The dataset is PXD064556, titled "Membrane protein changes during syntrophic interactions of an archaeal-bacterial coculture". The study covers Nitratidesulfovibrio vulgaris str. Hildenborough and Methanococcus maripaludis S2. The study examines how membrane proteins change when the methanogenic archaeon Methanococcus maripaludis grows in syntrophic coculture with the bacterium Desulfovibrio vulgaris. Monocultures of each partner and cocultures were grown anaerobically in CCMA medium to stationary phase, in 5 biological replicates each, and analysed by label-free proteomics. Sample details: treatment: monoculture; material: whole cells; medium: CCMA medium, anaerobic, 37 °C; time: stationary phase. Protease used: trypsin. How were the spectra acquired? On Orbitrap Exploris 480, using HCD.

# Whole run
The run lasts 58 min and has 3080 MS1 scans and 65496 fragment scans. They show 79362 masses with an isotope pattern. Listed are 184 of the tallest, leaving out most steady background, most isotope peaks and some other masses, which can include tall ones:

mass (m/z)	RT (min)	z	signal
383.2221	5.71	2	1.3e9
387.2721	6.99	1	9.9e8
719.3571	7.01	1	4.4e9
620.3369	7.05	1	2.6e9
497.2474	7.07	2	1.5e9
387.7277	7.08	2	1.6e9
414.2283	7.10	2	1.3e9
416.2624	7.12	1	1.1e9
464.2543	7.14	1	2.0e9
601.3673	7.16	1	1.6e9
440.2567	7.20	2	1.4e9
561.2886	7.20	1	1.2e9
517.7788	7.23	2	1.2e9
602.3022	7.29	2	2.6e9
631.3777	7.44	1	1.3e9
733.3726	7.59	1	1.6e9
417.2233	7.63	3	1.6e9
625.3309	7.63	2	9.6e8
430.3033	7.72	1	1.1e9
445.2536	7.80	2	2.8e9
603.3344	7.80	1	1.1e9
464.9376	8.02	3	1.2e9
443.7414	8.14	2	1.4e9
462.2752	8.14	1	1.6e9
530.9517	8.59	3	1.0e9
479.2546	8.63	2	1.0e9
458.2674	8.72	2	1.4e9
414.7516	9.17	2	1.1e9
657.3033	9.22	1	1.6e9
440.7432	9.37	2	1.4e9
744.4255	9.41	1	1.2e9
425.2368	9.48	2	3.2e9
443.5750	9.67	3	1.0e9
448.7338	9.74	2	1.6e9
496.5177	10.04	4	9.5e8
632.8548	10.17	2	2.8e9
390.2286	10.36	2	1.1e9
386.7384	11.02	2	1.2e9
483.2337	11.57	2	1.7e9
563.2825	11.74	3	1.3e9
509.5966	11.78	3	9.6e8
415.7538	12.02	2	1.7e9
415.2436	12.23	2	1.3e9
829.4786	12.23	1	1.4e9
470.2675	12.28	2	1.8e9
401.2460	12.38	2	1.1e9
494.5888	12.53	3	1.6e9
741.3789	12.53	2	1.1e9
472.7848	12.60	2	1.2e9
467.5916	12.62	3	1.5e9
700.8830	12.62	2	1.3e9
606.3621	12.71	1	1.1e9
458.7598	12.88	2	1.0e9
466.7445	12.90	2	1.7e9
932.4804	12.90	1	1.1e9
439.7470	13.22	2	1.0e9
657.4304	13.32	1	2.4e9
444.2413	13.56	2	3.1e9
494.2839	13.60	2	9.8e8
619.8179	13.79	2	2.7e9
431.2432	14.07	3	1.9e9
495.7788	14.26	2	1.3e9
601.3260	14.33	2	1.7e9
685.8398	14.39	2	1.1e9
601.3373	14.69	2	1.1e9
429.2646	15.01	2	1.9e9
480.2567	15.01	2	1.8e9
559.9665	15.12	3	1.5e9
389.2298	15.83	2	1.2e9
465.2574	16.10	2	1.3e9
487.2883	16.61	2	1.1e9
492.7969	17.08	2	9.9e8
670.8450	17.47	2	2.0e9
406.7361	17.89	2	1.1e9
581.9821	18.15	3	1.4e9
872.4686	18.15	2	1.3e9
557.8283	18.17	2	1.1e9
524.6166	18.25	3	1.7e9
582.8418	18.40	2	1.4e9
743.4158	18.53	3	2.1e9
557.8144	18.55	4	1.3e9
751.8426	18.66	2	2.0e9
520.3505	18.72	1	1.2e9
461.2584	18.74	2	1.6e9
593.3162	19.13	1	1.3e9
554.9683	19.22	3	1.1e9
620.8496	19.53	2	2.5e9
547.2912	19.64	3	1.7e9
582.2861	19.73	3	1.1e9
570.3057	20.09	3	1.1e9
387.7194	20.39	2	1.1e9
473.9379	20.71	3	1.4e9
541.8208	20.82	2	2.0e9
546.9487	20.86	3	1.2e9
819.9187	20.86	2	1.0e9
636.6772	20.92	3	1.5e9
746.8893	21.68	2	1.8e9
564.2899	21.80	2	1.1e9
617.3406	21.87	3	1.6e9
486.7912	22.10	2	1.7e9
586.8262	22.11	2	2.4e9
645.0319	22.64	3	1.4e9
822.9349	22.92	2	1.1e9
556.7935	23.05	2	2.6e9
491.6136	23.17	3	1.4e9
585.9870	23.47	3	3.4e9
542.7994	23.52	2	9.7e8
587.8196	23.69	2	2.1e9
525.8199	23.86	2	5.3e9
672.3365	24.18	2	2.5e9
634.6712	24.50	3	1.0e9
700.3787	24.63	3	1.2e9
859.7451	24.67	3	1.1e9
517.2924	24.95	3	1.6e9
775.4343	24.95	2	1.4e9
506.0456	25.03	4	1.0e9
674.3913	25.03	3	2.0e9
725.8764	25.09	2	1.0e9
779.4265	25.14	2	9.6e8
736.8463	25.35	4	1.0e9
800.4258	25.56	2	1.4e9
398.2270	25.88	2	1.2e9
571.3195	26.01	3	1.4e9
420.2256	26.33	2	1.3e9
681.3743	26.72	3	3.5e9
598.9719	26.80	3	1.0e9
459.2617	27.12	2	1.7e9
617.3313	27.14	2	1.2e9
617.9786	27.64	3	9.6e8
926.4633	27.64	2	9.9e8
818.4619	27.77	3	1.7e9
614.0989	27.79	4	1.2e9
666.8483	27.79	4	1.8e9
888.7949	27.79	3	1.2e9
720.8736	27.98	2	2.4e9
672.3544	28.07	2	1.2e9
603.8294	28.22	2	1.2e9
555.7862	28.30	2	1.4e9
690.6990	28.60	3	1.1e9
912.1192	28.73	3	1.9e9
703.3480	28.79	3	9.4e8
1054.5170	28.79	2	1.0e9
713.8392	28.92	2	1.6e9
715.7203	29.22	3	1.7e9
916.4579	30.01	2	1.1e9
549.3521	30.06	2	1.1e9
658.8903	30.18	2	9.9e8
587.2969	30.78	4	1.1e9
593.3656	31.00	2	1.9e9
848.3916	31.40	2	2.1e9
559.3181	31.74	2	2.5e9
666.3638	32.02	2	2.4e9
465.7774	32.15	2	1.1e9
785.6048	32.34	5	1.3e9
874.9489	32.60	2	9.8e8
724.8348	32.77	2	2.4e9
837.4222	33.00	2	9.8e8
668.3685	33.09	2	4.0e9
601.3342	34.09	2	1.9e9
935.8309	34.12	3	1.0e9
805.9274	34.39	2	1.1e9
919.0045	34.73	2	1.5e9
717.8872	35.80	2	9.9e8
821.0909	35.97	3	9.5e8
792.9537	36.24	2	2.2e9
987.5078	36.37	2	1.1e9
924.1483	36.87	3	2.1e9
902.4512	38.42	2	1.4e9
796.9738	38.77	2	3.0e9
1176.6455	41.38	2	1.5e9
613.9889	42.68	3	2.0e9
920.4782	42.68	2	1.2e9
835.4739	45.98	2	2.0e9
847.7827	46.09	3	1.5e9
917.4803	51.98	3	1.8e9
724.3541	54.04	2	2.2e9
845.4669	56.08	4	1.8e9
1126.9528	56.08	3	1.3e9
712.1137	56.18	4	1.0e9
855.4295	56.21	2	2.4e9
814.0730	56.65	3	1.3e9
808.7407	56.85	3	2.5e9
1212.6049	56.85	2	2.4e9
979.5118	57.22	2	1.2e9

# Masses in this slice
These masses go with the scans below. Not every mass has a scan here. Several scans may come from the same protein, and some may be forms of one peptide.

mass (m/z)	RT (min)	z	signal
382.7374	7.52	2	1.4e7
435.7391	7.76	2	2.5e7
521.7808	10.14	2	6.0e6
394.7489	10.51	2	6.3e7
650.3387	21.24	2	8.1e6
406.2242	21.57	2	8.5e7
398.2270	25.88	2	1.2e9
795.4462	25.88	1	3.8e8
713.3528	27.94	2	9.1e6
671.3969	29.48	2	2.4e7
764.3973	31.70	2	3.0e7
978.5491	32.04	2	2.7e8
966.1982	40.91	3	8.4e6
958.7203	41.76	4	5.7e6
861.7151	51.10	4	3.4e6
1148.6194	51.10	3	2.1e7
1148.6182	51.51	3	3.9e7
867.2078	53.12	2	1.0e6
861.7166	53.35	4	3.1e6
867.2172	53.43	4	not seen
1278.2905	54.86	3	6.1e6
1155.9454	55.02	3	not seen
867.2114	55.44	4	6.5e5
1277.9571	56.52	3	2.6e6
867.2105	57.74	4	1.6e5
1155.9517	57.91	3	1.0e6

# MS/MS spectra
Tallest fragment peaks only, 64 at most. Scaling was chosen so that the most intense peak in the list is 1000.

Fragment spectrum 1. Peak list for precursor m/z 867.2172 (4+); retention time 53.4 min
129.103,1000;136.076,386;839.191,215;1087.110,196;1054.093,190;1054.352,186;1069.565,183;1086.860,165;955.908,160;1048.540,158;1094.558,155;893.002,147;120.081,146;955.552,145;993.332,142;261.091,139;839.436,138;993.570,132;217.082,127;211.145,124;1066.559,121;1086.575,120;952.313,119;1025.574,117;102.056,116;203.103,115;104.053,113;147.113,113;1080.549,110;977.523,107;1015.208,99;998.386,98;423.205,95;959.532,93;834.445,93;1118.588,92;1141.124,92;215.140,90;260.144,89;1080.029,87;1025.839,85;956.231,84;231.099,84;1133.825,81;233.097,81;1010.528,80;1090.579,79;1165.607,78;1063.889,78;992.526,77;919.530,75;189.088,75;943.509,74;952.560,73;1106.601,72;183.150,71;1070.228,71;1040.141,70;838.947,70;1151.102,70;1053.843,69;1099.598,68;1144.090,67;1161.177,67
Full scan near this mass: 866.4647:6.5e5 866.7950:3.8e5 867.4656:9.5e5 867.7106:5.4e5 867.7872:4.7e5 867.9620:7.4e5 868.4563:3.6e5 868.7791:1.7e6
Fragment matches: y1 +K = 147.113, y10 = 1066.559, y11 +V = 1165.607, y20^2 = 1080.029, y21^2 +K = 1144.090, b2 +IP = 211.145, b20^2 = 1094.558, b21^2 +I = 1151.102, y1-H2O = 129.103, y10-H2O = 1048.540, a2 = 183.150, imm(E) = 102.056, imm(M) = 104.053, imm(Y) = 136.076
Call: IPLLGQEMVVVKLDTDDDLAIVGTEAYEGVIK with a sodium ion in place of a proton (+21.982 Da); the site is not settled
How sure: 40%
Alternatives: another sequence or form (60%)
Source protein: S-layer protein (slp, Q6M088), if the peptide is right

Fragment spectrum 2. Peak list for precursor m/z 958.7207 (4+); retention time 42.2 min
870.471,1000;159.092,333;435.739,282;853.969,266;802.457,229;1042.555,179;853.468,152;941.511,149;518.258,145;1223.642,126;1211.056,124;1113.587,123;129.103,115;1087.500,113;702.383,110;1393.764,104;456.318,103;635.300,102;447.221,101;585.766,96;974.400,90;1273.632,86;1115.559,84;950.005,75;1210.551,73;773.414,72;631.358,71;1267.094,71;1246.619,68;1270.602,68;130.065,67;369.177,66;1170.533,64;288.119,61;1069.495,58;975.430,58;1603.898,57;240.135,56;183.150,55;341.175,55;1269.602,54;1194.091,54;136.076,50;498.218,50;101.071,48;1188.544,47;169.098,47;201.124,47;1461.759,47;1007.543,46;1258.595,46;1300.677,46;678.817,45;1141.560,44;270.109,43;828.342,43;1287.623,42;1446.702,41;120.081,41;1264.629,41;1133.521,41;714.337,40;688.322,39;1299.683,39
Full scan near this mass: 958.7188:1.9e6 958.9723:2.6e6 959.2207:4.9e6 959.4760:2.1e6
Fragment matches: y4 = 447.221, y5 +A = 518.258, y7 +AI = 702.383, y8 +A = 773.414, y9 +P = 870.471, y9^2 = 435.739, y10 +A = 941.511, y11 +T = 1042.555, y12 +A = 1113.587, y13 +W = 1299.683, y23^2 = 1194.091, b3 +EGT = 288.119, b10 = 974.400, b11 +I = 1087.500, b12 +T = 1188.544, b13 +V = 1287.623, b24^2 = 1210.551, b25^2 +L = 1267.094, y1-H2O = 129.103, y22-H2O^2 = 1141.560, y25-NH3^2 = 1264.629, b3-H2O = 270.109, b4-H2O = 369.177, b5-H2O = 498.218, b9-H2O = 828.342, b11-H2O = 1069.495, b12-H2O = 1170.533, b13-H2O = 1269.602, b13-NH3 = 1270.602, b25-NH3^2 = 1258.595, int(AP) = 169.098, int(TV) = 201.124, int(APA) = 240.135, imm(Q) = 101.071, imm(W) = 159.092, b24^2 isotope = 1211.056, y13 isotope = 1300.677
Call: EGTVEDGSAQITVSASAESDEIKDLWATAPAAIAGQDK
How sure: 90%
Source protein: S-layer protein (slp, Q6M088)

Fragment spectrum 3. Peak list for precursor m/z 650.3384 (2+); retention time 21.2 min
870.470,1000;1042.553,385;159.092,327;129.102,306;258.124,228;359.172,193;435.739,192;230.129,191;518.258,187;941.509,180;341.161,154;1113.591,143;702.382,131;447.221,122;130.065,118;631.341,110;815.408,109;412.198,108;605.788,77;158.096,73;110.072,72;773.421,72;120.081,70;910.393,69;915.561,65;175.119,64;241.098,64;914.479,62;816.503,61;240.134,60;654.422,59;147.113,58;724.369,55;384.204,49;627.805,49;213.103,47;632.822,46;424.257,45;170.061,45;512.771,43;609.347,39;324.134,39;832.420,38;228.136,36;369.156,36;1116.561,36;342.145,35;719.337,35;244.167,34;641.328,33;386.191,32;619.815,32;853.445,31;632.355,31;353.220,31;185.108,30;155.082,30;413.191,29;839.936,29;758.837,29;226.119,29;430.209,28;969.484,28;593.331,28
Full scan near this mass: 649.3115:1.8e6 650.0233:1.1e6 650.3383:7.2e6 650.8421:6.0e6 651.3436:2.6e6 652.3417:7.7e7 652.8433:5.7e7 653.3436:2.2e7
Against scan 2, this peptide measures about 2532.19 Da lighter. Recurring here: that scan's y5, y7, y8, y9, y9^2, y10, y11 and y12.
Fragment matches: y1 +K = 147.113, y4 +GQD = 447.221, y5 +A = 518.258, y6 +I = 631.341, y7 +A = 702.382, y8 +A = 773.421, y9 +P = 870.470, y9^2 = 435.739, y10 +A = 941.509, y11 +T = 1042.553, y12 +A = 1113.591, b2 +WA = 258.124, b3 +T = 359.172, b4 +A = 430.209, y1-H2O = 129.102, y11-H2O^2 = 512.771, b3-H2O = 341.161, b4-H2O = 412.198, a2 = 230.129, prec-H2O^2 = 641.328, int(APA) = 240.134, int(PAAI) = 353.220, int(PAAIA) = 424.257, imm(W) = 159.092
Call: WATAPAAIAGQDK
How sure: 99%
Source protein: S-layer protein (slp, Q6M088)

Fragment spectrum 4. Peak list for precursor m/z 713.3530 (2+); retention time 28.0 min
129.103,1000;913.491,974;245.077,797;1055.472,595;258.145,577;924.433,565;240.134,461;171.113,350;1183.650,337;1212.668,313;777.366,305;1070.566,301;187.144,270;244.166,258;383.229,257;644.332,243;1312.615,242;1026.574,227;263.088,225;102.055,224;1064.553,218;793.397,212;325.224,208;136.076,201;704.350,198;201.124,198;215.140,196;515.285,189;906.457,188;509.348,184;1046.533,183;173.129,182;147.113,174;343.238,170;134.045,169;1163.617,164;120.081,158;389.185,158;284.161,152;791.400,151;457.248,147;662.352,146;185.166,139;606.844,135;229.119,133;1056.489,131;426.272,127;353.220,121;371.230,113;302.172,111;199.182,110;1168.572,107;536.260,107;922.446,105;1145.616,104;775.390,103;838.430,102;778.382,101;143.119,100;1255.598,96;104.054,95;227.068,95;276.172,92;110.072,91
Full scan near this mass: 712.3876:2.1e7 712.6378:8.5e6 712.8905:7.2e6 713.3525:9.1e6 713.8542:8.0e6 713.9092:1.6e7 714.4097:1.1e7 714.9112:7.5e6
Fragment matches: y1 +D = 134.045, y2 +E = 263.088, y7 = 777.366, y7^2 = 389.185, y8 +F = 924.433, y9 +M = 1055.472, y10 +L = 1168.572, y11 +S = 1255.598, y12 +G = 1312.615, b2 +IG = 171.113, b3 +S = 258.145, b4 +L = 371.230, b10 = 1064.553, b11 +V = 1163.617, y2-H2O = 245.077, b3-H2O = 240.134, b4-H2O = 353.220, b10-H2O = 1046.533, b11-H2O = 1145.616, a2 = 143.119, a4 = 343.238, prec-H2O^2 = 704.350, int(SL-CO) = 173.129, int(SL) = 201.124, int(VE) = 229.119, int(FK) = 276.172, imm(E) = 102.055, imm(M) = 104.054, imm(F) = 120.081
Call: IGSLMFKEGTVED
How sure: 99%
Source protein: S-layer protein (slp, Q6M088)

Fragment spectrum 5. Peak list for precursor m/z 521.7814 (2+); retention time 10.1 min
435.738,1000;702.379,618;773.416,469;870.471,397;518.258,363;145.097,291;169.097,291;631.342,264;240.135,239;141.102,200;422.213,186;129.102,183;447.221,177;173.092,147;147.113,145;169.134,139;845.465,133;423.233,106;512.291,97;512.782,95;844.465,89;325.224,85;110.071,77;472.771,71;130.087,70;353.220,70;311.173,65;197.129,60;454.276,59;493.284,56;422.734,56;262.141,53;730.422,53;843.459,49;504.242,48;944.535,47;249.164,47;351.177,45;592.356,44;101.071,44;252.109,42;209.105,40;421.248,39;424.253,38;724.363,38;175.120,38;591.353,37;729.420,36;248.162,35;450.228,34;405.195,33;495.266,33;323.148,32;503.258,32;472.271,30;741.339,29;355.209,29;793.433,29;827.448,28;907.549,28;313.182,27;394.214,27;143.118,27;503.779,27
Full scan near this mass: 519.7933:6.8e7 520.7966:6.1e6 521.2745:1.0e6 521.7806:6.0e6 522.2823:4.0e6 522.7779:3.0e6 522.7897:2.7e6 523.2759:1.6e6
Compared with scan 3, the neutral mass is about 257.11 Da lighter. The peaks in common include that scan's y1, y4, y5, y6, y7, y8, y9 and y9^2. Moved by the same mass: that scan's b4 to 173.092 (b2 here).
Fragment matches: y1 +K = 147.113, y2 +D = 262.141, y4 +GQ = 447.221, y5 +A = 518.258, y6 +I = 631.342, y7 +A = 702.379, y8 +A = 773.416, y9 +P = 870.471, y9^2 = 435.738, b2 +TA = 173.092, y1-H2O = 129.102, y1-NH3 = 130.087, a2 = 145.097, int(AP-CO) = 141.102, int(AP) = 169.097, int(APA) = 240.135, int(APAA) = 311.173, int(PAAI) = 353.220, int(PAAIA) = 424.253, imm(Q) = 101.071
Call: TAPAAIAGQDK
How sure: 99%
Source protein: S-layer protein (slp, Q6M088)

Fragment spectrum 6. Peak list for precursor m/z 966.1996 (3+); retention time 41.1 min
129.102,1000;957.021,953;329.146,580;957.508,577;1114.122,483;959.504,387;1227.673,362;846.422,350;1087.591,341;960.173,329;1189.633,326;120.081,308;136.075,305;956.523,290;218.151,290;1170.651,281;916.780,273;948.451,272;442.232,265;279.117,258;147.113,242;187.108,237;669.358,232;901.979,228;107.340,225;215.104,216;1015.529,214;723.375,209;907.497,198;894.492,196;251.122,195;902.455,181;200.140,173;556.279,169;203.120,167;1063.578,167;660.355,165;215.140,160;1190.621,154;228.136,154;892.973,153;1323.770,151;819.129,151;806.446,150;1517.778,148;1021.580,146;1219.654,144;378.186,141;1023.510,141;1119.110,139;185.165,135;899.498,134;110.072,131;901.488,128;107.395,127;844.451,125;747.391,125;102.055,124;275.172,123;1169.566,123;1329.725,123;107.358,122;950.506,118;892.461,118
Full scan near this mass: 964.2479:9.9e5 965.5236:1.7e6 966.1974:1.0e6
Fragment matches: y1 +K = 147.113, y2 +A = 218.151, y6 = 660.355, y8 +AD = 846.422, y9 +L = 959.504, y10 +K = 1087.591, y12 +EI = 1329.725, y17^2 = 907.497, y18^2 +V = 957.021, y21^2 +GEK = 1114.122, y22^2 +I = 1170.651, y23^2 +N = 1227.673, y25^3 +NI = 894.492, b2 +DV = 215.104, b3 +N = 329.146, b4 +I = 442.232, b5 +N = 556.279, b6 +I = 669.358, y1-H2O = 129.102, y2-H2O = 200.140, a2 = 187.108, prec-NH3^3 = 960.173, int(NI) = 228.136, imm(E) = 102.055
Call: DVNINIGEKVSVLNAEIKLADIEAEAK via the M+1 peak
How sure: 90%
Source protein: S-layer protein (slp, Q6M088)

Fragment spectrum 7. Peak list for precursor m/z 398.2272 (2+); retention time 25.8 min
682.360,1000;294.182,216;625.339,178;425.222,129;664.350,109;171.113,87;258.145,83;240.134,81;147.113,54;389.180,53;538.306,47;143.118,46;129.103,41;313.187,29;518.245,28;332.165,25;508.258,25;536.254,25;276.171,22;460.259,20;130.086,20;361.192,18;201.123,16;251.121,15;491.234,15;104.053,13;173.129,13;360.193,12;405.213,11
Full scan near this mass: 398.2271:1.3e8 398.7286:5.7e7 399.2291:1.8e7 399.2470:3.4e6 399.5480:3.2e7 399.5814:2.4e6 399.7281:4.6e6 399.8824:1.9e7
Against scan 4, this peptide measures about 630.25 Da lighter. Shared peaks include that scan's b2 and b3. Moved by the same mass: scan 4's y7 to 147.113 (y1 here), y8 to 294.182 (y2 here), y9 to 425.222 (y3 here), y11 to 625.339 (y5 here), y12 to 682.360 (y6 here).
Fragment matches: y1 +K = 147.113, y2 +F = 294.182, y3 +M = 425.222, y4 +L = 538.306, y5 +S = 625.339, y6 +G = 682.360, b2 +IG = 171.113, b3 +S = 258.145, y1-H2O = 129.103, y1-NH3 = 130.086, y2-H2O = 276.171, y6-H2O = 664.350, b3-H2O = 240.134, a2 = 143.118, int(SL-CO) = 173.129, int(SL) = 201.123, int(SLM) = 332.165, imm(M) = 104.053
Call: IGSLMFK
How sure: 99%
Source protein: S-layer protein (slp, Q6M088)

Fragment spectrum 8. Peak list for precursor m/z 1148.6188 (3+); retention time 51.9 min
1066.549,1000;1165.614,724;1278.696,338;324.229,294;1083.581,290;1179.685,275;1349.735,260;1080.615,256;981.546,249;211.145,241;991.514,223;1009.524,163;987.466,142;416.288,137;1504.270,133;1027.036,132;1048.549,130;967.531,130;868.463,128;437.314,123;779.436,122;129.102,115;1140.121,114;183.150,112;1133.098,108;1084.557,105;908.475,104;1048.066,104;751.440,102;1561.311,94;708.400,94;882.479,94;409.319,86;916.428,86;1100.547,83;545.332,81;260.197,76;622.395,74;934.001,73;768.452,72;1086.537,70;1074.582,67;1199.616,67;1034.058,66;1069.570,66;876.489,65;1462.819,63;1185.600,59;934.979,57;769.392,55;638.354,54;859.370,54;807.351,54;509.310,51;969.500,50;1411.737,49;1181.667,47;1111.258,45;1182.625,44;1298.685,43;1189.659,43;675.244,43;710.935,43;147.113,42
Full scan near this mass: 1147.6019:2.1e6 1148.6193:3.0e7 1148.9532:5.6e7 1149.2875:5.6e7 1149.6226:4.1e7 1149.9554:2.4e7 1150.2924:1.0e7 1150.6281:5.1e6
Fragment matches: y1 +K = 147.113, y2 +I = 260.197, y4 +GV = 416.288, y5 +E = 545.332, y6 +Y = 708.400, y7 +A = 779.436, y8 +E = 908.475, y9 +T = 1009.524, y10 +G = 1066.549, y11 +V = 1165.614, y12 +I = 1278.696, y13 +A = 1349.735, y14 +L = 1462.819, y22^2 = 1182.625, y26^2 = 1411.737, y28^2 +GQ = 1504.270, b2 +IP = 211.145, b3 +L = 324.229, b4 +L = 437.314, b6 +GQ = 622.395, b7 +E = 751.440, b8 +M = 882.479, b9 +V = 981.546, b10 +V = 1080.615, b11 +V = 1179.685, b13^2 +KL = 710.935, b14^2 +D = 768.452, b16^2 +TD = 876.489, b17^2 +D = 934.001, b18^2 +D = 991.514, b19^2 +L = 1048.066, b20^2 +A = 1083.581, b21^2 +I = 1140.121, b22^2 +V = 1189.659, y1-H2O = 129.102, a2 = 183.150, a4 = 409.319, int(PLLGQ) = 509.310, int(PLLGQE) = 638.354
Call: IPLLGQEMVVVKLDTDDDLAIVGTEAYEGVIK
How sure: 95%
Source protein: S-layer protein (slp, Q6M088)

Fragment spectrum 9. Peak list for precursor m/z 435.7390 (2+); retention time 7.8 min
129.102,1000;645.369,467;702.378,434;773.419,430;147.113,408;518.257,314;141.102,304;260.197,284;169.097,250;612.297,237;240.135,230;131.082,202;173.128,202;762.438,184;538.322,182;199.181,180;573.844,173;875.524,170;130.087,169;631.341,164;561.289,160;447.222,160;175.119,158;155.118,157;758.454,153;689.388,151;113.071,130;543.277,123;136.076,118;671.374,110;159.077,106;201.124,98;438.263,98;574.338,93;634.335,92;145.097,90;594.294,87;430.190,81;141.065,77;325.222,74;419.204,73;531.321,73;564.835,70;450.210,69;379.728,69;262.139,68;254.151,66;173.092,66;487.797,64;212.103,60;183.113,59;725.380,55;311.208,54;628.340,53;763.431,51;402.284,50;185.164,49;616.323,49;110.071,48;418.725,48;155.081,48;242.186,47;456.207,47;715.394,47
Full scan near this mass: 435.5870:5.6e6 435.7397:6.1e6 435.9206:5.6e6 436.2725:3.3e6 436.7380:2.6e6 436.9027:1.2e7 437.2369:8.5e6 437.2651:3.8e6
Compared with scan 5, this peptide measures about 172.08 Da lighter. Recurring here: scan 5's y1, y2, y4, y5, y6, y7 and y8.
Fragment matches: y1 +K = 147.113, y2 +D = 262.139, y4 +GQ = 447.222, y5 +A = 518.257, y6 +I = 631.341, y7 +A = 702.378, y8 +A = 773.419, b2 +PA = 169.097, b3 +A = 240.135, y1-H2O = 129.102, y1-NH3 = 130.087, y4-NH3 = 430.190, a2 = 141.102
Call: PAAIAGQDK
How sure: 99%
Source protein: S-layer protein (slp, Q6M088)

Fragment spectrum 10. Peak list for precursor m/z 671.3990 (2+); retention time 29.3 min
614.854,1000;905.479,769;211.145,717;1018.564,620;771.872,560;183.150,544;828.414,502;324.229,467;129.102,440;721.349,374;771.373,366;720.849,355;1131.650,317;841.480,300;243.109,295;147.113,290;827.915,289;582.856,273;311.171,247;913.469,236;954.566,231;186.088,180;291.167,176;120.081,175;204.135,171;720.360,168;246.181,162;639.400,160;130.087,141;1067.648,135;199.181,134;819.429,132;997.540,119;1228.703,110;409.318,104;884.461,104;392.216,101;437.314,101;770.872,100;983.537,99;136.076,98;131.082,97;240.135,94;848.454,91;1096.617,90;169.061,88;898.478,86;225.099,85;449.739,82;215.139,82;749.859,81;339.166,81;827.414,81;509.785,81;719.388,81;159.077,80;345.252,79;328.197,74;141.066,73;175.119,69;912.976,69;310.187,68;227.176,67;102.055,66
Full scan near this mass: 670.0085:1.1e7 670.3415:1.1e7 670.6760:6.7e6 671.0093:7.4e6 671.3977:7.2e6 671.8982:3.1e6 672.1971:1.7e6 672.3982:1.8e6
Compared with scan 8, the neutral mass is about 2102.05 Da lighter. Shared peaks include scan 8's b2, b3, b4 and y1.
Fragment matches: y1 +K = 147.113, y2 +V = 246.181, y3 +V = 345.252, y7 = 848.454, y8 +G = 905.479, y9 +L = 1018.564, y9^2 = 509.785, y10 +L = 1131.650, y11 +P = 1228.703, y11^2 = 614.854, b2 +IP = 211.145, b3 +L = 324.229, b4 +L = 437.314, b8 = 898.478, b9 +V = 997.540, b10 +V = 1096.617, y1-H2O = 129.102, y1-NH3 = 130.087, y8-CH4SO = 841.480, y9-CH4SO = 954.566, y10-CH4SO = 1067.648, y11-CH4SO^2 = 582.856, a2 = 183.150, a4 = 409.318, prec-CH4SO^2 = 639.400, int(GQ) = 186.088, int(LL-CO) = 199.181, int(LL) = 227.176, imm(E) = 102.055
Call: IPLLGQEM[Oxidation]VVVK
How sure: 99%
Source protein: S-layer protein (slp, Q6M088)

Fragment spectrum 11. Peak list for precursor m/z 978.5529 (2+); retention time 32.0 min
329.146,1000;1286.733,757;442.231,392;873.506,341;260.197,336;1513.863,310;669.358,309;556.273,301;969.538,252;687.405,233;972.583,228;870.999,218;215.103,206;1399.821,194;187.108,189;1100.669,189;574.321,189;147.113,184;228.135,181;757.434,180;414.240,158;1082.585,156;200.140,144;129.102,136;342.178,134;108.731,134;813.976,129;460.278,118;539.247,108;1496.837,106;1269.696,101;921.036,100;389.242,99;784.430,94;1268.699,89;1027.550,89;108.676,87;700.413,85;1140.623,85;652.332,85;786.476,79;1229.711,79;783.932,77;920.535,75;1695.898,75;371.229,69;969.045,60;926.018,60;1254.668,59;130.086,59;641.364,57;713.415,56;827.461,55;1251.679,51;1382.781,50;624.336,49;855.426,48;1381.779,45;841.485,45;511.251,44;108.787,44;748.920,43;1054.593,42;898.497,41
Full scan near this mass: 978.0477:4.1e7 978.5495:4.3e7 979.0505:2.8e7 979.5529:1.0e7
Fragment matches: y1 +K = 147.113, y2 +I = 260.197, y3 +E = 389.242, y4 +A = 460.278, y5 +N = 574.321, y6 +L = 687.405, y7 +V = 786.476, y8 +S = 873.506, y9 +V = 972.583, y10 +K = 1100.669, y11 +E = 1229.711, y12 +G = 1286.733, y13 +I = 1399.821, y13^2 = 700.413, y14 +N = 1513.863, y14^2 = 757.434, y15^2 +I = 813.976, y16^2 +N = 870.999, y17^2 +V = 920.535, b2 +DV = 215.103, b3 +N = 329.146, b4 +I = 442.231, b5 +N = 556.273, b6 +I = 669.358, b8 +GE = 855.426, b10 +KV = 1082.585, b12 +SV = 1268.699, b13 +L = 1381.779, b15^2 +NA = 783.932, b16 +E = 1695.898, y1-H2O = 129.102, y1-NH3 = 130.086, y3-H2O = 371.229, y12-NH3 = 1269.696, y13-NH3 = 1382.781, y14-NH3 = 1496.837, y14-NH3^2 = 748.920, b5-NH3 = 539.247, b6-NH3 = 652.332, a2 = 187.108, a6 = 641.364, a10 = 1054.593, prec-H2O^2 = 969.045, prec-NH3^2 = 969.538, int(NI-CO) = 200.140, int(NI) = 228.135, int(NIN) = 342.178, b15^2 isotope = 784.430, y17^2 isotope = 921.036
Call: DVNINIGEKVSVLNAEIK via the M+1 peak
How sure: 90%
Source protein: S-layer protein (slp, Q6M088)

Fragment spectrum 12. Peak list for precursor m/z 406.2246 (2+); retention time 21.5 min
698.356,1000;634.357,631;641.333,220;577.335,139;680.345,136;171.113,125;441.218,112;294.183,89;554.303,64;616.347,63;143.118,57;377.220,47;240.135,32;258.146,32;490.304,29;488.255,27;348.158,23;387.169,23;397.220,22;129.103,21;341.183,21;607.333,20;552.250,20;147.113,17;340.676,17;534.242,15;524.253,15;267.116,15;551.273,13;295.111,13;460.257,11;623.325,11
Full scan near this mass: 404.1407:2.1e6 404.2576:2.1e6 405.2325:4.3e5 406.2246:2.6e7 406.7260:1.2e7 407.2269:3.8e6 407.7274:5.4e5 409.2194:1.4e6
Compared with scan 7, this peptide measures about 15.99 Da heavier. The peaks in common include scan 7's b2, b3, y1 and y2. Shifted by that mass: scan 7's y3 to 441.218, y4 to 554.303, y5 to 641.333, y6 to 698.356.
Fragment matches: y1 +K = 147.113, y2 +F = 294.183, y3 +M[Oxidation] = 441.218, y4 +L = 554.303, y5 +S = 641.333, y6 +G = 698.356, b2 +IG = 171.113, b3 +S = 258.146, y1-H2O = 129.103, y3-CH4SO = 377.220, y4-CH4SO = 490.304, y5-CH4SO = 577.335, y5-H2O = 623.325, y6-CH4SO = 634.357, y6-H2O = 680.345, y6-H2O^2 = 340.676, b3-H2O = 240.135, a2 = 143.118, prec-H2O^2 = 397.220, int(M[Oxidation]F-CO) = 267.116, int(M[Oxidation]F) = 295.111, int(SLM[Oxidation]) = 348.158
Call: IGSLM[Oxidation]FK
How sure: 99%
Source protein: S-layer protein (slp, Q6M088)

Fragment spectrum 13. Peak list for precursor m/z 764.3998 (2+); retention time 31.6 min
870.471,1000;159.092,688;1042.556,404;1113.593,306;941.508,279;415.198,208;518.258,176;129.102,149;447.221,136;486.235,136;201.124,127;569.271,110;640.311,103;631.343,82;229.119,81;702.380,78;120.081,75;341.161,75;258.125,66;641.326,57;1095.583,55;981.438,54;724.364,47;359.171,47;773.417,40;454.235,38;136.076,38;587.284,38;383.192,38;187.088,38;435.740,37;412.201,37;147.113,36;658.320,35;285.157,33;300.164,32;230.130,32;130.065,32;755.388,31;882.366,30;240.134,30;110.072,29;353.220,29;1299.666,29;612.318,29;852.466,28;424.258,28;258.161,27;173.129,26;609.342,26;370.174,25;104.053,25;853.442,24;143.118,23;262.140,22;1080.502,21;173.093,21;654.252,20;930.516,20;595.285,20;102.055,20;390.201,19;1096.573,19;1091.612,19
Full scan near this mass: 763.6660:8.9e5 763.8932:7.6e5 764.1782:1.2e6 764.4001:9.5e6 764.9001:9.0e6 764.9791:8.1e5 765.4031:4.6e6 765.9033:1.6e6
Compared with scan 3, this peptide measures about 228.12 Da heavier. Shared peaks include scan 3's y6, y7, y8, y9, y9^2, y10, y11 and y12. Shifted by that mass: that scan's b2 to 486.235 (b4 here), b3 to 587.284 (b5 here), b4 to 658.320 (b6 here).
Fragment matches: y1 +K = 147.113, y2 +D = 262.140, y3 +Q = 390.201, y4 +G = 447.221, y5 +A = 518.258, y6 +I = 631.343, y7 +A = 702.380, y8 +A = 773.417, y9 +P = 870.471, y9^2 = 435.740, y10 +A = 941.508, y11 +T = 1042.556, y12 +A = 1113.593, y13 +W = 1299.666, b2 +DL = 229.119, b3 +W = 415.198, b4 +A = 486.235, b5 +T = 587.284, b6 +A = 658.320, y1-H2O = 129.102, y9-H2O = 852.466, y9-NH3 = 853.442, y12-H2O = 1095.583, y12-NH3 = 1096.573, b5-H2O = 569.271, b6-H2O = 640.311, a2 = 201.124, prec-H2O^2 = 755.388, int(AT) = 173.093, int(WA-CO) = 230.130, int(APA) = 240.134, int(WA) = 258.125, int(WAT-H2O) = 341.161, int(PAAI) = 353.220, int(WAT) = 359.171, int(PAAIA) = 424.258, imm(W) = 159.092
Call: DLWATAPAAIAGQDK
How sure: 99%
Source protein: S-layer protein (slp, Q6M088)

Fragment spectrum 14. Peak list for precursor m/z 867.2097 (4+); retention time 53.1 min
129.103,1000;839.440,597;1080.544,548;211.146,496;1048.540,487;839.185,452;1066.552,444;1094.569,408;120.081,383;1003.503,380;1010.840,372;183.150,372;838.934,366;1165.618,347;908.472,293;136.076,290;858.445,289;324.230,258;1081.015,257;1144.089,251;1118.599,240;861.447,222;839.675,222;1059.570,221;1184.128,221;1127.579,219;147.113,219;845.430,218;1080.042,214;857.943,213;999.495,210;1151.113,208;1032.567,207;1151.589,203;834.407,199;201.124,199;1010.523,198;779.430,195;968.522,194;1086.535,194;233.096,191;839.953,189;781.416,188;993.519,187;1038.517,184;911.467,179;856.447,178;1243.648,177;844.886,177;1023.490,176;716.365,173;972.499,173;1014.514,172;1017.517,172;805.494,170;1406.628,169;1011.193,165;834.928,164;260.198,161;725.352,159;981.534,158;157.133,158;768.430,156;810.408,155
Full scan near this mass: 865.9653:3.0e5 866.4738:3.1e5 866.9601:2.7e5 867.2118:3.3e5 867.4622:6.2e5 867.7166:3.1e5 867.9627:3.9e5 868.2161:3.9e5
Fragment matches: y1 +K = 147.113, y2 +I = 260.198, y7 = 779.430, y8 +E = 908.472, y10 +GT = 1066.552, y11 +V = 1165.618, y16^2 = 857.943, y19^2 +DTD = 1023.490, y20^2 +L = 1080.042, y21^2 +K = 1144.089, y28^3 = 1010.523, b2 +IP = 211.146, b3 +L = 324.230, b9 = 981.534, b20^2 = 1094.569, b21^2 +I = 1151.113, y1-H2O = 129.103, y10-H2O = 1048.540, b18-H2O^2 = 993.519, a2 = 183.150, imm(Y) = 136.076, y16^2 isotope = 858.445
Call: IPLLGQEMVVVKLDTDDDLAIVGTEAYEGVIK with a sodium ion in place of a proton (+21.982 Da); the site is not settled
How sure: 40%
Alternatives: another sequence or form (60%)
Source protein: S-layer protein (slp, Q6M088), if the peptide is right

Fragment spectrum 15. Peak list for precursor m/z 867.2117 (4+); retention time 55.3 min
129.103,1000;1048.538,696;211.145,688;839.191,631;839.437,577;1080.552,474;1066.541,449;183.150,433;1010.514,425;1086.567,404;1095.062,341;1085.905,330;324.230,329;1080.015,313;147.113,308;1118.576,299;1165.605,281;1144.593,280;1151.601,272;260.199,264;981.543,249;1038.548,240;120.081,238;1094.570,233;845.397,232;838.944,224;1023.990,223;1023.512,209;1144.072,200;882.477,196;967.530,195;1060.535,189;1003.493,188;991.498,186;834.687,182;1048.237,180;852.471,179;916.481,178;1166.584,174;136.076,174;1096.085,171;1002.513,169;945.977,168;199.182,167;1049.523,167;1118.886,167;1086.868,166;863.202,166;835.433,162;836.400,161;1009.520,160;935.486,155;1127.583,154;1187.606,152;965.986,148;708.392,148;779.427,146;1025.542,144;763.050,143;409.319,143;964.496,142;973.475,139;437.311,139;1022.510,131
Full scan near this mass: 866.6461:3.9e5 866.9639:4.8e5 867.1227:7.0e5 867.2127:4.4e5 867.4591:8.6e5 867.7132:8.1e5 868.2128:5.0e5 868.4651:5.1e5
Compared with scan 8, this peptide measures about 21.98 Da heavier. Recurring here: scan 8's b9, y1, y2, y6, y7, y9, y10 and y11. Moved by the same mass, divided by the ion's charge: scan 8's b18^2 to 1002.513, b20^2 to 1094.570.
Fragment matches: y1 +K = 147.113, y2 +I = 260.199, y6 = 708.392, y7 +A = 779.427, y9 +TE = 1009.520, y10 +G = 1066.541, y11 +V = 1165.605, y18^2 = 965.986, y20^2 +LD = 1080.015, y21^2 +K = 1144.072, y21^3 = 763.050, y27^3 = 991.498, y28^3 +G = 1010.514, y30^3 +LL = 1085.905, b2 +IP = 211.145, b3 +L = 324.230, b4 +L = 437.311, b8 = 882.477, b9 +V = 981.543, b18^2 = 1002.513, b20^2 +LA = 1094.570, y1-H2O = 129.103, y10-H2O = 1048.538, y10-NH3 = 1049.523, a2 = 183.150, a4 = 409.319, imm(Y) = 136.076
Call: IPLLGQEMVVVKLDTDDDLAIVGTEAYEGVIK + a sodium ion in place of a proton (+21.982 Da) (site open)
How sure: 90%
Source protein: S-layer protein (slp, Q6M088)

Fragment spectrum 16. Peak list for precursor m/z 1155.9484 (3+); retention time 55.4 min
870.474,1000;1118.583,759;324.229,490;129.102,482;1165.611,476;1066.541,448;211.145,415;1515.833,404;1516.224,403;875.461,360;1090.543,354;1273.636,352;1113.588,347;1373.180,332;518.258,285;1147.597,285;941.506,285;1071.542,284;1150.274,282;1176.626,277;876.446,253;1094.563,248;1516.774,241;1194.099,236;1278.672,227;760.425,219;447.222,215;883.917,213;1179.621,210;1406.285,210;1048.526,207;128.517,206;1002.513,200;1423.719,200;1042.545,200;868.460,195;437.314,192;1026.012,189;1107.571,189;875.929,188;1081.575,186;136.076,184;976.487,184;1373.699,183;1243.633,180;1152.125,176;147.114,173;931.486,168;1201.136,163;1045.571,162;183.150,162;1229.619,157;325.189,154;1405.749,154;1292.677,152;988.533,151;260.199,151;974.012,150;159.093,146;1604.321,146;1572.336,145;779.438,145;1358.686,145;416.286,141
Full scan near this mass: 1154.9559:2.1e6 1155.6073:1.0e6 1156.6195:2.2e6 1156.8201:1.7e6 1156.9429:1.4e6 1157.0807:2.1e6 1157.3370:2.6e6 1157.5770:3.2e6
Fragment matches: y1 +K = 147.114, y2 +I = 260.199, y4 +GV = 416.286, y7 +AYE = 779.438, y10 +GTE = 1066.541, y11 +V = 1165.611, y24^2 = 1292.677, b2 +IP = 211.145, b3 +L = 324.229, b4 +L = 437.314, b18^2 = 1002.513, b20^2 +LA = 1094.563, y1-H2O = 129.102, y10-H2O = 1048.526, y11-H2O = 1147.597, b28-H2O^2 = 1516.774, a2 = 183.150, prec-NH3^3 = 1150.274, imm(Y) = 136.076
Call: IPLLGQEMVVVKLDTDDDLAIVGTEAYEGVIK, carrying a sodium ion in place of a proton (+21.982 Da) at an undetermined site
How sure: 40%
Alternatives: another sequence or form (60%)
Source protein: S-layer protein (slp, Q6M088), if the peptide is right

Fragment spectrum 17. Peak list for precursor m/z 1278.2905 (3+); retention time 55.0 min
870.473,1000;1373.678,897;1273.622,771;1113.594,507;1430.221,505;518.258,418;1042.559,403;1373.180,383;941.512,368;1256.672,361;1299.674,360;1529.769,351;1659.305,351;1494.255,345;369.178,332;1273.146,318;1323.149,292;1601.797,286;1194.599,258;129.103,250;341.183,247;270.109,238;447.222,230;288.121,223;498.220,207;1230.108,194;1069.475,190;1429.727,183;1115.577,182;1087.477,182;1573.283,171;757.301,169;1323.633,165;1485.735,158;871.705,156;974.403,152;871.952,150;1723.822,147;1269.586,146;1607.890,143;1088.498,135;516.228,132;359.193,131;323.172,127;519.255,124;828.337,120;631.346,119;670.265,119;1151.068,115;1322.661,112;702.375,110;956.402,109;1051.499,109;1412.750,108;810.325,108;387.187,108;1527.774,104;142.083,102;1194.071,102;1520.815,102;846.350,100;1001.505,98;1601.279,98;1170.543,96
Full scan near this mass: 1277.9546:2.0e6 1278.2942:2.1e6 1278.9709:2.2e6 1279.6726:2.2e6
Fragment matches: no assignments
Call: unassigned

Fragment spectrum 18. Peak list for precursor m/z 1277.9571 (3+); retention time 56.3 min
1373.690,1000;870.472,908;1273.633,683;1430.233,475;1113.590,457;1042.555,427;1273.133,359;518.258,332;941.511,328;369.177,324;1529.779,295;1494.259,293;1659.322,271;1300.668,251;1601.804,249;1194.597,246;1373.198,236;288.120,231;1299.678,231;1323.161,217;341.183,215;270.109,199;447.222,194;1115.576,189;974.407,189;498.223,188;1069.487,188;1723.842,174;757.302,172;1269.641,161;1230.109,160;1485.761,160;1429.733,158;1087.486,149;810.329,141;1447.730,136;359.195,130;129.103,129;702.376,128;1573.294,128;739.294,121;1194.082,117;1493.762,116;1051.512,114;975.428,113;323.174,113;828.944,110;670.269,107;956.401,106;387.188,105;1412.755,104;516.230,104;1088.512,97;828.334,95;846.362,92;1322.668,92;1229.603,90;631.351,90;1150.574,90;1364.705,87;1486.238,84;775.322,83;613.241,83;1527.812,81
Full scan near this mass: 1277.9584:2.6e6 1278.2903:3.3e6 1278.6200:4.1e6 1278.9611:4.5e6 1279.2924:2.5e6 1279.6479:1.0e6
The same neutral mass as scan 2, in a different charge state, but 14 min later. Shared peaks include scan 2's y5, y7, y9, y10, y11, y12, y13 and y23^2.
Fragment matches: y4 = 447.222, y5 +A = 518.258, y6 +I = 631.351, y7 +A = 702.376, y9 +PA = 870.472, y10 +A = 941.511, y11 +T = 1042.555, y12 +A = 1113.590, y13 +W = 1299.678, y14 +L = 1412.755, y22^2 = 1150.574, y23^2 +S = 1194.082, y24^2 +A = 1229.603, y25^2 +S = 1273.133, y26^2 +V = 1322.668, y27^2 +T = 1373.198, y28^2 +I = 1429.733, y29^2 +Q = 1493.762, b3 +EGT = 288.120, b4 +V = 387.188, b5 +E = 516.230, b8 +DGS = 775.322, b9 +A = 846.362, b10 +Q = 974.407, b11 +I = 1087.486, y1-H2O = 129.103, b3-H2O = 270.109, b4-H2O = 369.177, b5-H2O = 498.223, b6-H2O = 613.241, b7-H2O = 670.269, b8-H2O = 757.302, b9-H2O = 828.334, b10-H2O = 956.401, b11-H2O = 1069.487, a4 = 359.195, int(ATAP) = 341.183, y24^2 isotope = 1230.109, y25^2 isotope = 1273.633, y26^2 isotope = 1323.161, y28^2 isotope = 1430.233, y29^2 isotope = 1494.259
Call: EGTVEDGSAQITVSASAESDEIKDLWATAPAAIAGQDK
How sure: 99%
Source protein: S-layer protein (slp, Q6M088)

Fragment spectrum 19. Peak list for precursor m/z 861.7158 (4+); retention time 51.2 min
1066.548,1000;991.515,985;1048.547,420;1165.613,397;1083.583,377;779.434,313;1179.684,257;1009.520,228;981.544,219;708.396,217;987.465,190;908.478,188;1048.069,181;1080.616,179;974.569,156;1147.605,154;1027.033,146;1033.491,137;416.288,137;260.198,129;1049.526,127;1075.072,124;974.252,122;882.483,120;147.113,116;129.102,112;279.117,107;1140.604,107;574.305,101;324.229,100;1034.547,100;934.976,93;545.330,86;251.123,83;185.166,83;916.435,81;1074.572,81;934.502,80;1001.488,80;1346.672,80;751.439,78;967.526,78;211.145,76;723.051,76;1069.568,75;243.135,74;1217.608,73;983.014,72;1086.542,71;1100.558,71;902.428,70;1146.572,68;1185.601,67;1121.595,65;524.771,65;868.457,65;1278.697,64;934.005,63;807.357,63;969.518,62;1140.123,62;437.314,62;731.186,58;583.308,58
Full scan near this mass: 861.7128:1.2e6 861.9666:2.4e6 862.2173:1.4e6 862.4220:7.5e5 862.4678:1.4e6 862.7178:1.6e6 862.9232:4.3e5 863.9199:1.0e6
Same neutral mass as scan 8, at another charge. The peaks in common include scan 8's y5, y6, y7, y8, y9, y10, y11 and y12.
Fragment matches: y1 +K = 147.113, y2 +I = 260.198, y4 +GV = 416.288, y5 +E = 545.330, y6 +Y = 708.396, y7 +A = 779.434, y8 +E = 908.478, y9 +T = 1009.520, y10 +G = 1066.548, y11 +V = 1165.613, y11^2 = 583.308, y12 +I = 1278.697, b2 +IP = 211.145, b3 +L = 324.229, b4 +L = 437.314, b7 +GQE = 751.439, b8 +M = 882.483, b9 +V = 981.544, b10 +V = 1080.616, b11 +V = 1179.684, b17^2 = 934.005, b18^2 +D = 991.515, b19^2 +L = 1048.069, b20^2 +A = 1083.583, b21^2 +I = 1140.123, y1-H2O = 129.102, y10-H2O = 1048.547, y10-NH3 = 1049.526, y10-H2O^2 = 524.771, y11-H2O = 1147.605, y11-H2O^2 = 574.305, b20-H2O^2 = 1074.572, b20-NH3^2 = 1075.072, b17^2 isotope = 934.502
Call: IPLLGQEMVVVKLDTDDDLAIVGTEAYEGVIK
How sure: 99%
Source protein: S-layer protein (slp, Q6M088)

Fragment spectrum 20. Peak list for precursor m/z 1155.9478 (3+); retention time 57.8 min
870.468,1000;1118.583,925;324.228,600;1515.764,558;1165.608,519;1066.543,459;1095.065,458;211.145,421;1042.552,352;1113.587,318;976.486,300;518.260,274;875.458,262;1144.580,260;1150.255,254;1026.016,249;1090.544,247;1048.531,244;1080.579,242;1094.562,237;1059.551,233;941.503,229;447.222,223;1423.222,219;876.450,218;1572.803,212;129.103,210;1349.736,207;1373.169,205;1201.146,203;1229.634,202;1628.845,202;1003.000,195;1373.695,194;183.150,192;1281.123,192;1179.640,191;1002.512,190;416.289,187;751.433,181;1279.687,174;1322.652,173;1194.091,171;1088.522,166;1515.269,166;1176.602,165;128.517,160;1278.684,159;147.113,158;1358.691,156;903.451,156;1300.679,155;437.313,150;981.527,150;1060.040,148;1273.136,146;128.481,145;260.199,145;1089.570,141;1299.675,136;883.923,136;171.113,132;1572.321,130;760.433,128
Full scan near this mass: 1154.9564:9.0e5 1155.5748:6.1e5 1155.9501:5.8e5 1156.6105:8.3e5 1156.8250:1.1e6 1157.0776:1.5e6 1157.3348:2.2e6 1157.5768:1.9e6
Fragment matches: y1 +K = 147.113, y2 +I = 260.199, y4 +GV = 416.289, y10 = 1066.543, y11 +V = 1165.608, y12 +I = 1278.684, y13 +A = 1349.736, y28^2 = 1515.269, b2 +IP = 211.145, b3 +L = 324.228, b4 +L = 437.313, b7 +GQE = 751.433, b9 +MV = 981.527, b18^2 = 1002.512, b20^2 +LA = 1094.562, b24^2 = 1279.687, y1-H2O = 129.103, y10-H2O = 1048.531, a2 = 183.150, prec-NH3^3 = 1150.255, b20^2 isotope = 1095.065, y28^2 isotope = 1515.764
Call: IPLLGQEMVVVKLDTDDDLAIVGTEAYEGVIK with a sodium ion in place of a proton (+21.982 Da) (unlocalised)
How sure: 40%
Alternatives: another sequence or form (60%)
Source protein: S-layer protein (slp, Q6M088), if the peptide is right

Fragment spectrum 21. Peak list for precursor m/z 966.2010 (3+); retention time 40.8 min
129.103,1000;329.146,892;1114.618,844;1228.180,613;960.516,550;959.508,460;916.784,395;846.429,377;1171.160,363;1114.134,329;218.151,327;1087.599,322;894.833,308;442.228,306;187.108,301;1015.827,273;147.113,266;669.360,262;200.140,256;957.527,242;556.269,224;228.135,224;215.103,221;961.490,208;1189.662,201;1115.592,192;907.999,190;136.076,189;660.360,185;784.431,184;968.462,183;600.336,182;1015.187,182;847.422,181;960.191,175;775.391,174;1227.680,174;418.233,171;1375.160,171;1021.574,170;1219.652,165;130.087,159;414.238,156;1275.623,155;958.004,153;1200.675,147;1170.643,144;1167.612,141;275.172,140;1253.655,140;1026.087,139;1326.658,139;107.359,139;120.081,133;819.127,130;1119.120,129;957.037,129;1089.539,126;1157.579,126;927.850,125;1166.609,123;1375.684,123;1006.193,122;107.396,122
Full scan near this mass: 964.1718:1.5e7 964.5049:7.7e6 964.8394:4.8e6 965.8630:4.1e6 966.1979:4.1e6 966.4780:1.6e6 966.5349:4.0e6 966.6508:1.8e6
Fragment matches: y1 +K = 147.113, y2 +A = 218.151, y4 +AE = 418.233, y6 +IE = 660.360, y7 +D = 775.391, y8 +A = 846.429, y9 +L = 959.508, y10 +K = 1087.599, y11 +I = 1200.675, y18^2 = 957.037, y21^2 +GEK = 1114.134, y22^2 +I = 1170.643, y23^2 +N = 1227.680, b2 +DV = 215.103, b3 +N = 329.146, b4 +I = 442.228, b5 +N = 556.269, b6 +I = 669.360, y1-H2O = 129.103, y1-NH3 = 130.087, y2-H2O = 200.140, b18-NH3^2 = 960.516, a2 = 187.108, a4 = 414.238, prec-NH3^3 = 960.191, y23^2 isotope = 1228.180
Call: DVNINIGEKVSVLNAEIKLADIEAEAK via the M+1 peak
How sure: 90%
Source protein: S-layer protein (slp, Q6M088)

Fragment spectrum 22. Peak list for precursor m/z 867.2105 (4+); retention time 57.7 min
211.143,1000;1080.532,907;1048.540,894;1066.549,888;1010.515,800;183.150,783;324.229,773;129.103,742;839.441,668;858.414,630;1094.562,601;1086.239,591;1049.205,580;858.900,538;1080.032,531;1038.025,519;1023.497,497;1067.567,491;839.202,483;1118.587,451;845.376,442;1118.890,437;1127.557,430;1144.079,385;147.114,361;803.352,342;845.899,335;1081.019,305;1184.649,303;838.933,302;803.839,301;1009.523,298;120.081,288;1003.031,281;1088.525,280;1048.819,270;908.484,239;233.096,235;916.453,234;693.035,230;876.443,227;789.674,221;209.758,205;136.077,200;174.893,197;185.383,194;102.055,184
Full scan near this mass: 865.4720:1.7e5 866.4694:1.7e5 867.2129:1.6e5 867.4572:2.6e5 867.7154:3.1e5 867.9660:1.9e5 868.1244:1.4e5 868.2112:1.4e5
Fragment matches: y1 +K = 147.114, y8 = 908.484, y9 +T = 1009.523, y10 +G = 1066.549, y19^2 = 1023.497, y20^2 +L = 1080.032, y21^2 +K = 1144.079, y28^3 = 1010.515, b2 +IP = 211.143, b3 +L = 324.229, b20^2 = 1094.562, y1-H2O = 129.103, y10-H2O = 1048.540, a2 = 183.150, imm(E) = 102.055, imm(Y) = 136.077, y20^2 isotope = 1080.532
Call: IPLLGQEMVVVKLDTDDDLAIVGTEAYEGVIK + a sodium ion in place of a proton (+21.982 Da) (site open)
How sure: 40%
Alternatives: another sequence or form (60%)
Source protein: S-layer protein (slp, Q6M088), if the peptide is right

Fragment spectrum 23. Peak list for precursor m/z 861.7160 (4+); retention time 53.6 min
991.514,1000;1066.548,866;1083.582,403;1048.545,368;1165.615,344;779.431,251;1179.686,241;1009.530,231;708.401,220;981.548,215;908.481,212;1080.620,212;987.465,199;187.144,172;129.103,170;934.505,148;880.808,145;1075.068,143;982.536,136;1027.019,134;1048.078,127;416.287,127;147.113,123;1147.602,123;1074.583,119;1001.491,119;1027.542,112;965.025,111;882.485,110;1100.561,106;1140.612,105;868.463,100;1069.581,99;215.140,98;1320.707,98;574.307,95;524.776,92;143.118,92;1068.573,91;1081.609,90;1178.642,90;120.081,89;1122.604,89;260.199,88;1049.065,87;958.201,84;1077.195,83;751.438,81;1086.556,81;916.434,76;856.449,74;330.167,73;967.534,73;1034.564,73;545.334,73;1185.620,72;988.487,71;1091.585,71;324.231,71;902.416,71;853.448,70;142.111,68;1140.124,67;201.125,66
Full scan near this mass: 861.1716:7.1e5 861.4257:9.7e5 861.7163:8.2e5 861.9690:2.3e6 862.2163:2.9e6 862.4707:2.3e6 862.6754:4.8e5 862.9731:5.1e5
Same neutral mass as scan 8, at another charge, but 2 min later. The peaks in common include scan 8's y4, y5, y6, y7, y8, y9, y10 and y11.
Fragment matches: y1 +K = 147.113, y2 +I = 260.199, y4 +GV = 416.287, y5 +E = 545.334, y6 +Y = 708.401, y7 +A = 779.431, y8 +E = 908.481, y9 +T = 1009.530, y10 +G = 1066.548, y11 +V = 1165.615, b3 +IPL = 324.231, b7 = 751.438, b8 +M = 882.485, b9 +V = 981.548, b10 +V = 1080.620, b11 +V = 1179.686, b18^2 = 991.514, b19^2 +L = 1048.078, b20^2 +A = 1083.582, b21^2 +I = 1140.124, y1-H2O = 129.103, y10-H2O = 1048.545, y10-H2O^2 = 524.776, y11-H2O = 1147.602, y11-H2O^2 = 574.307, b20-H2O^2 = 1074.583, b20-NH3^2 = 1075.068, int(LDT) = 330.167
Call: IPLLGQEMVVVKLDTDDDLAIVGTEAYEGVIK
How sure: 99%
Source protein: S-layer protein (slp, Q6M088)

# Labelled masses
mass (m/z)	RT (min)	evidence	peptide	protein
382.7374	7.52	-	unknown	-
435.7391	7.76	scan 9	PAAIAGQDK	slp
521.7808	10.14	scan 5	TAPAAIAGQDK	slp
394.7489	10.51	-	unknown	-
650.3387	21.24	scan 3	WATAPAAIAGQDK	slp
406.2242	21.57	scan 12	IGSLM[Oxidation]FK	slp
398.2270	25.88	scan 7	IGSLMFK	slp
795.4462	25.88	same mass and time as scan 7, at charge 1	IGSLMFK	slp
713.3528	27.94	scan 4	IGSLMFKEGTVED	slp
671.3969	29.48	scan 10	IPLLGQEM[Oxidation]VVVK	slp
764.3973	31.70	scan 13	DLWATAPAAIAGQDK	slp
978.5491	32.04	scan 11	DVNINIGEKVSVLNAEIK via the M+1 peak	slp
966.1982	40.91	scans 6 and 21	DVNINIGEKVSVLNAEIKLADIEAEAK via the M+1 peak	slp
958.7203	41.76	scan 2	EGTVEDGSAQITVSASAESDEIKDLWATAPAAIAGQDK	slp
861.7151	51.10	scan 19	IPLLGQEMVVVKLDTDDDLAIVGTEAYEGVIK	slp
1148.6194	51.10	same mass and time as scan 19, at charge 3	IPLLGQEMVVVKLDTDDDLAIVGTEAYEGVIK	slp
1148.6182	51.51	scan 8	IPLLGQEMVVVKLDTDDDLAIVGTEAYEGVIK	slp
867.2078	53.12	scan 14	IPLLGQEMVVVKLDTDDDLAIVGTEAYEGVIK plus a sodium ion in place of a proton (+21.982 Da), site not determined (only a guess)	slp, if the peptide is right
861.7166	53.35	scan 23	IPLLGQEMVVVKLDTDDDLAIVGTEAYEGVIK	slp
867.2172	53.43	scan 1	IPLLGQEMVVVKLDTDDDLAIVGTEAYEGVIK, carrying a sodium ion in place of a proton (+21.982 Da) at an undetermined site (only a guess)	slp, if the peptide is right
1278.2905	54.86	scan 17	unknown	-
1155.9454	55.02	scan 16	IPLLGQEMVVVKLDTDDDLAIVGTEAYEGVIK with a sodium ion in place of a proton (+21.982 Da); the site is not settled (only a guess)	slp, if the peptide is right
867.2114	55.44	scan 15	IPLLGQEMVVVKLDTDDDLAIVGTEAYEGVIK, carrying a sodium ion in place of a proton (+21.982 Da) at an undetermined site	slp
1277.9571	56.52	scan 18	EGTVEDGSAQITVSASAESDEIKDLWATAPAAIAGQDK	slp
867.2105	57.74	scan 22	IPLLGQEMVVVKLDTDDDLAIVGTEAYEGVIK with a sodium ion in place of a proton (+21.982 Da); the site is not settled (only a guess)	slp, if the peptide is right
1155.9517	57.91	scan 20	IPLLGQEMVVVKLDTDDDLAIVGTEAYEGVIK with a sodium ion in place of a proton (+21.982 Da); the site is not settled (only a guess)	slp, if the peptide is right

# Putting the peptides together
- Scans 2, 3, 4, 5, 6, 7, 8, 9, 10, 11, 12, 13, 15, 18, 19, 21 and 23: 11 peptides of S-layer protein (slp, Q6M088). These scans cover residues 73-117, 251-282 and 459-485 of its 575 residues. Scans 1, 14, 16, 20 and 22 may belong here too.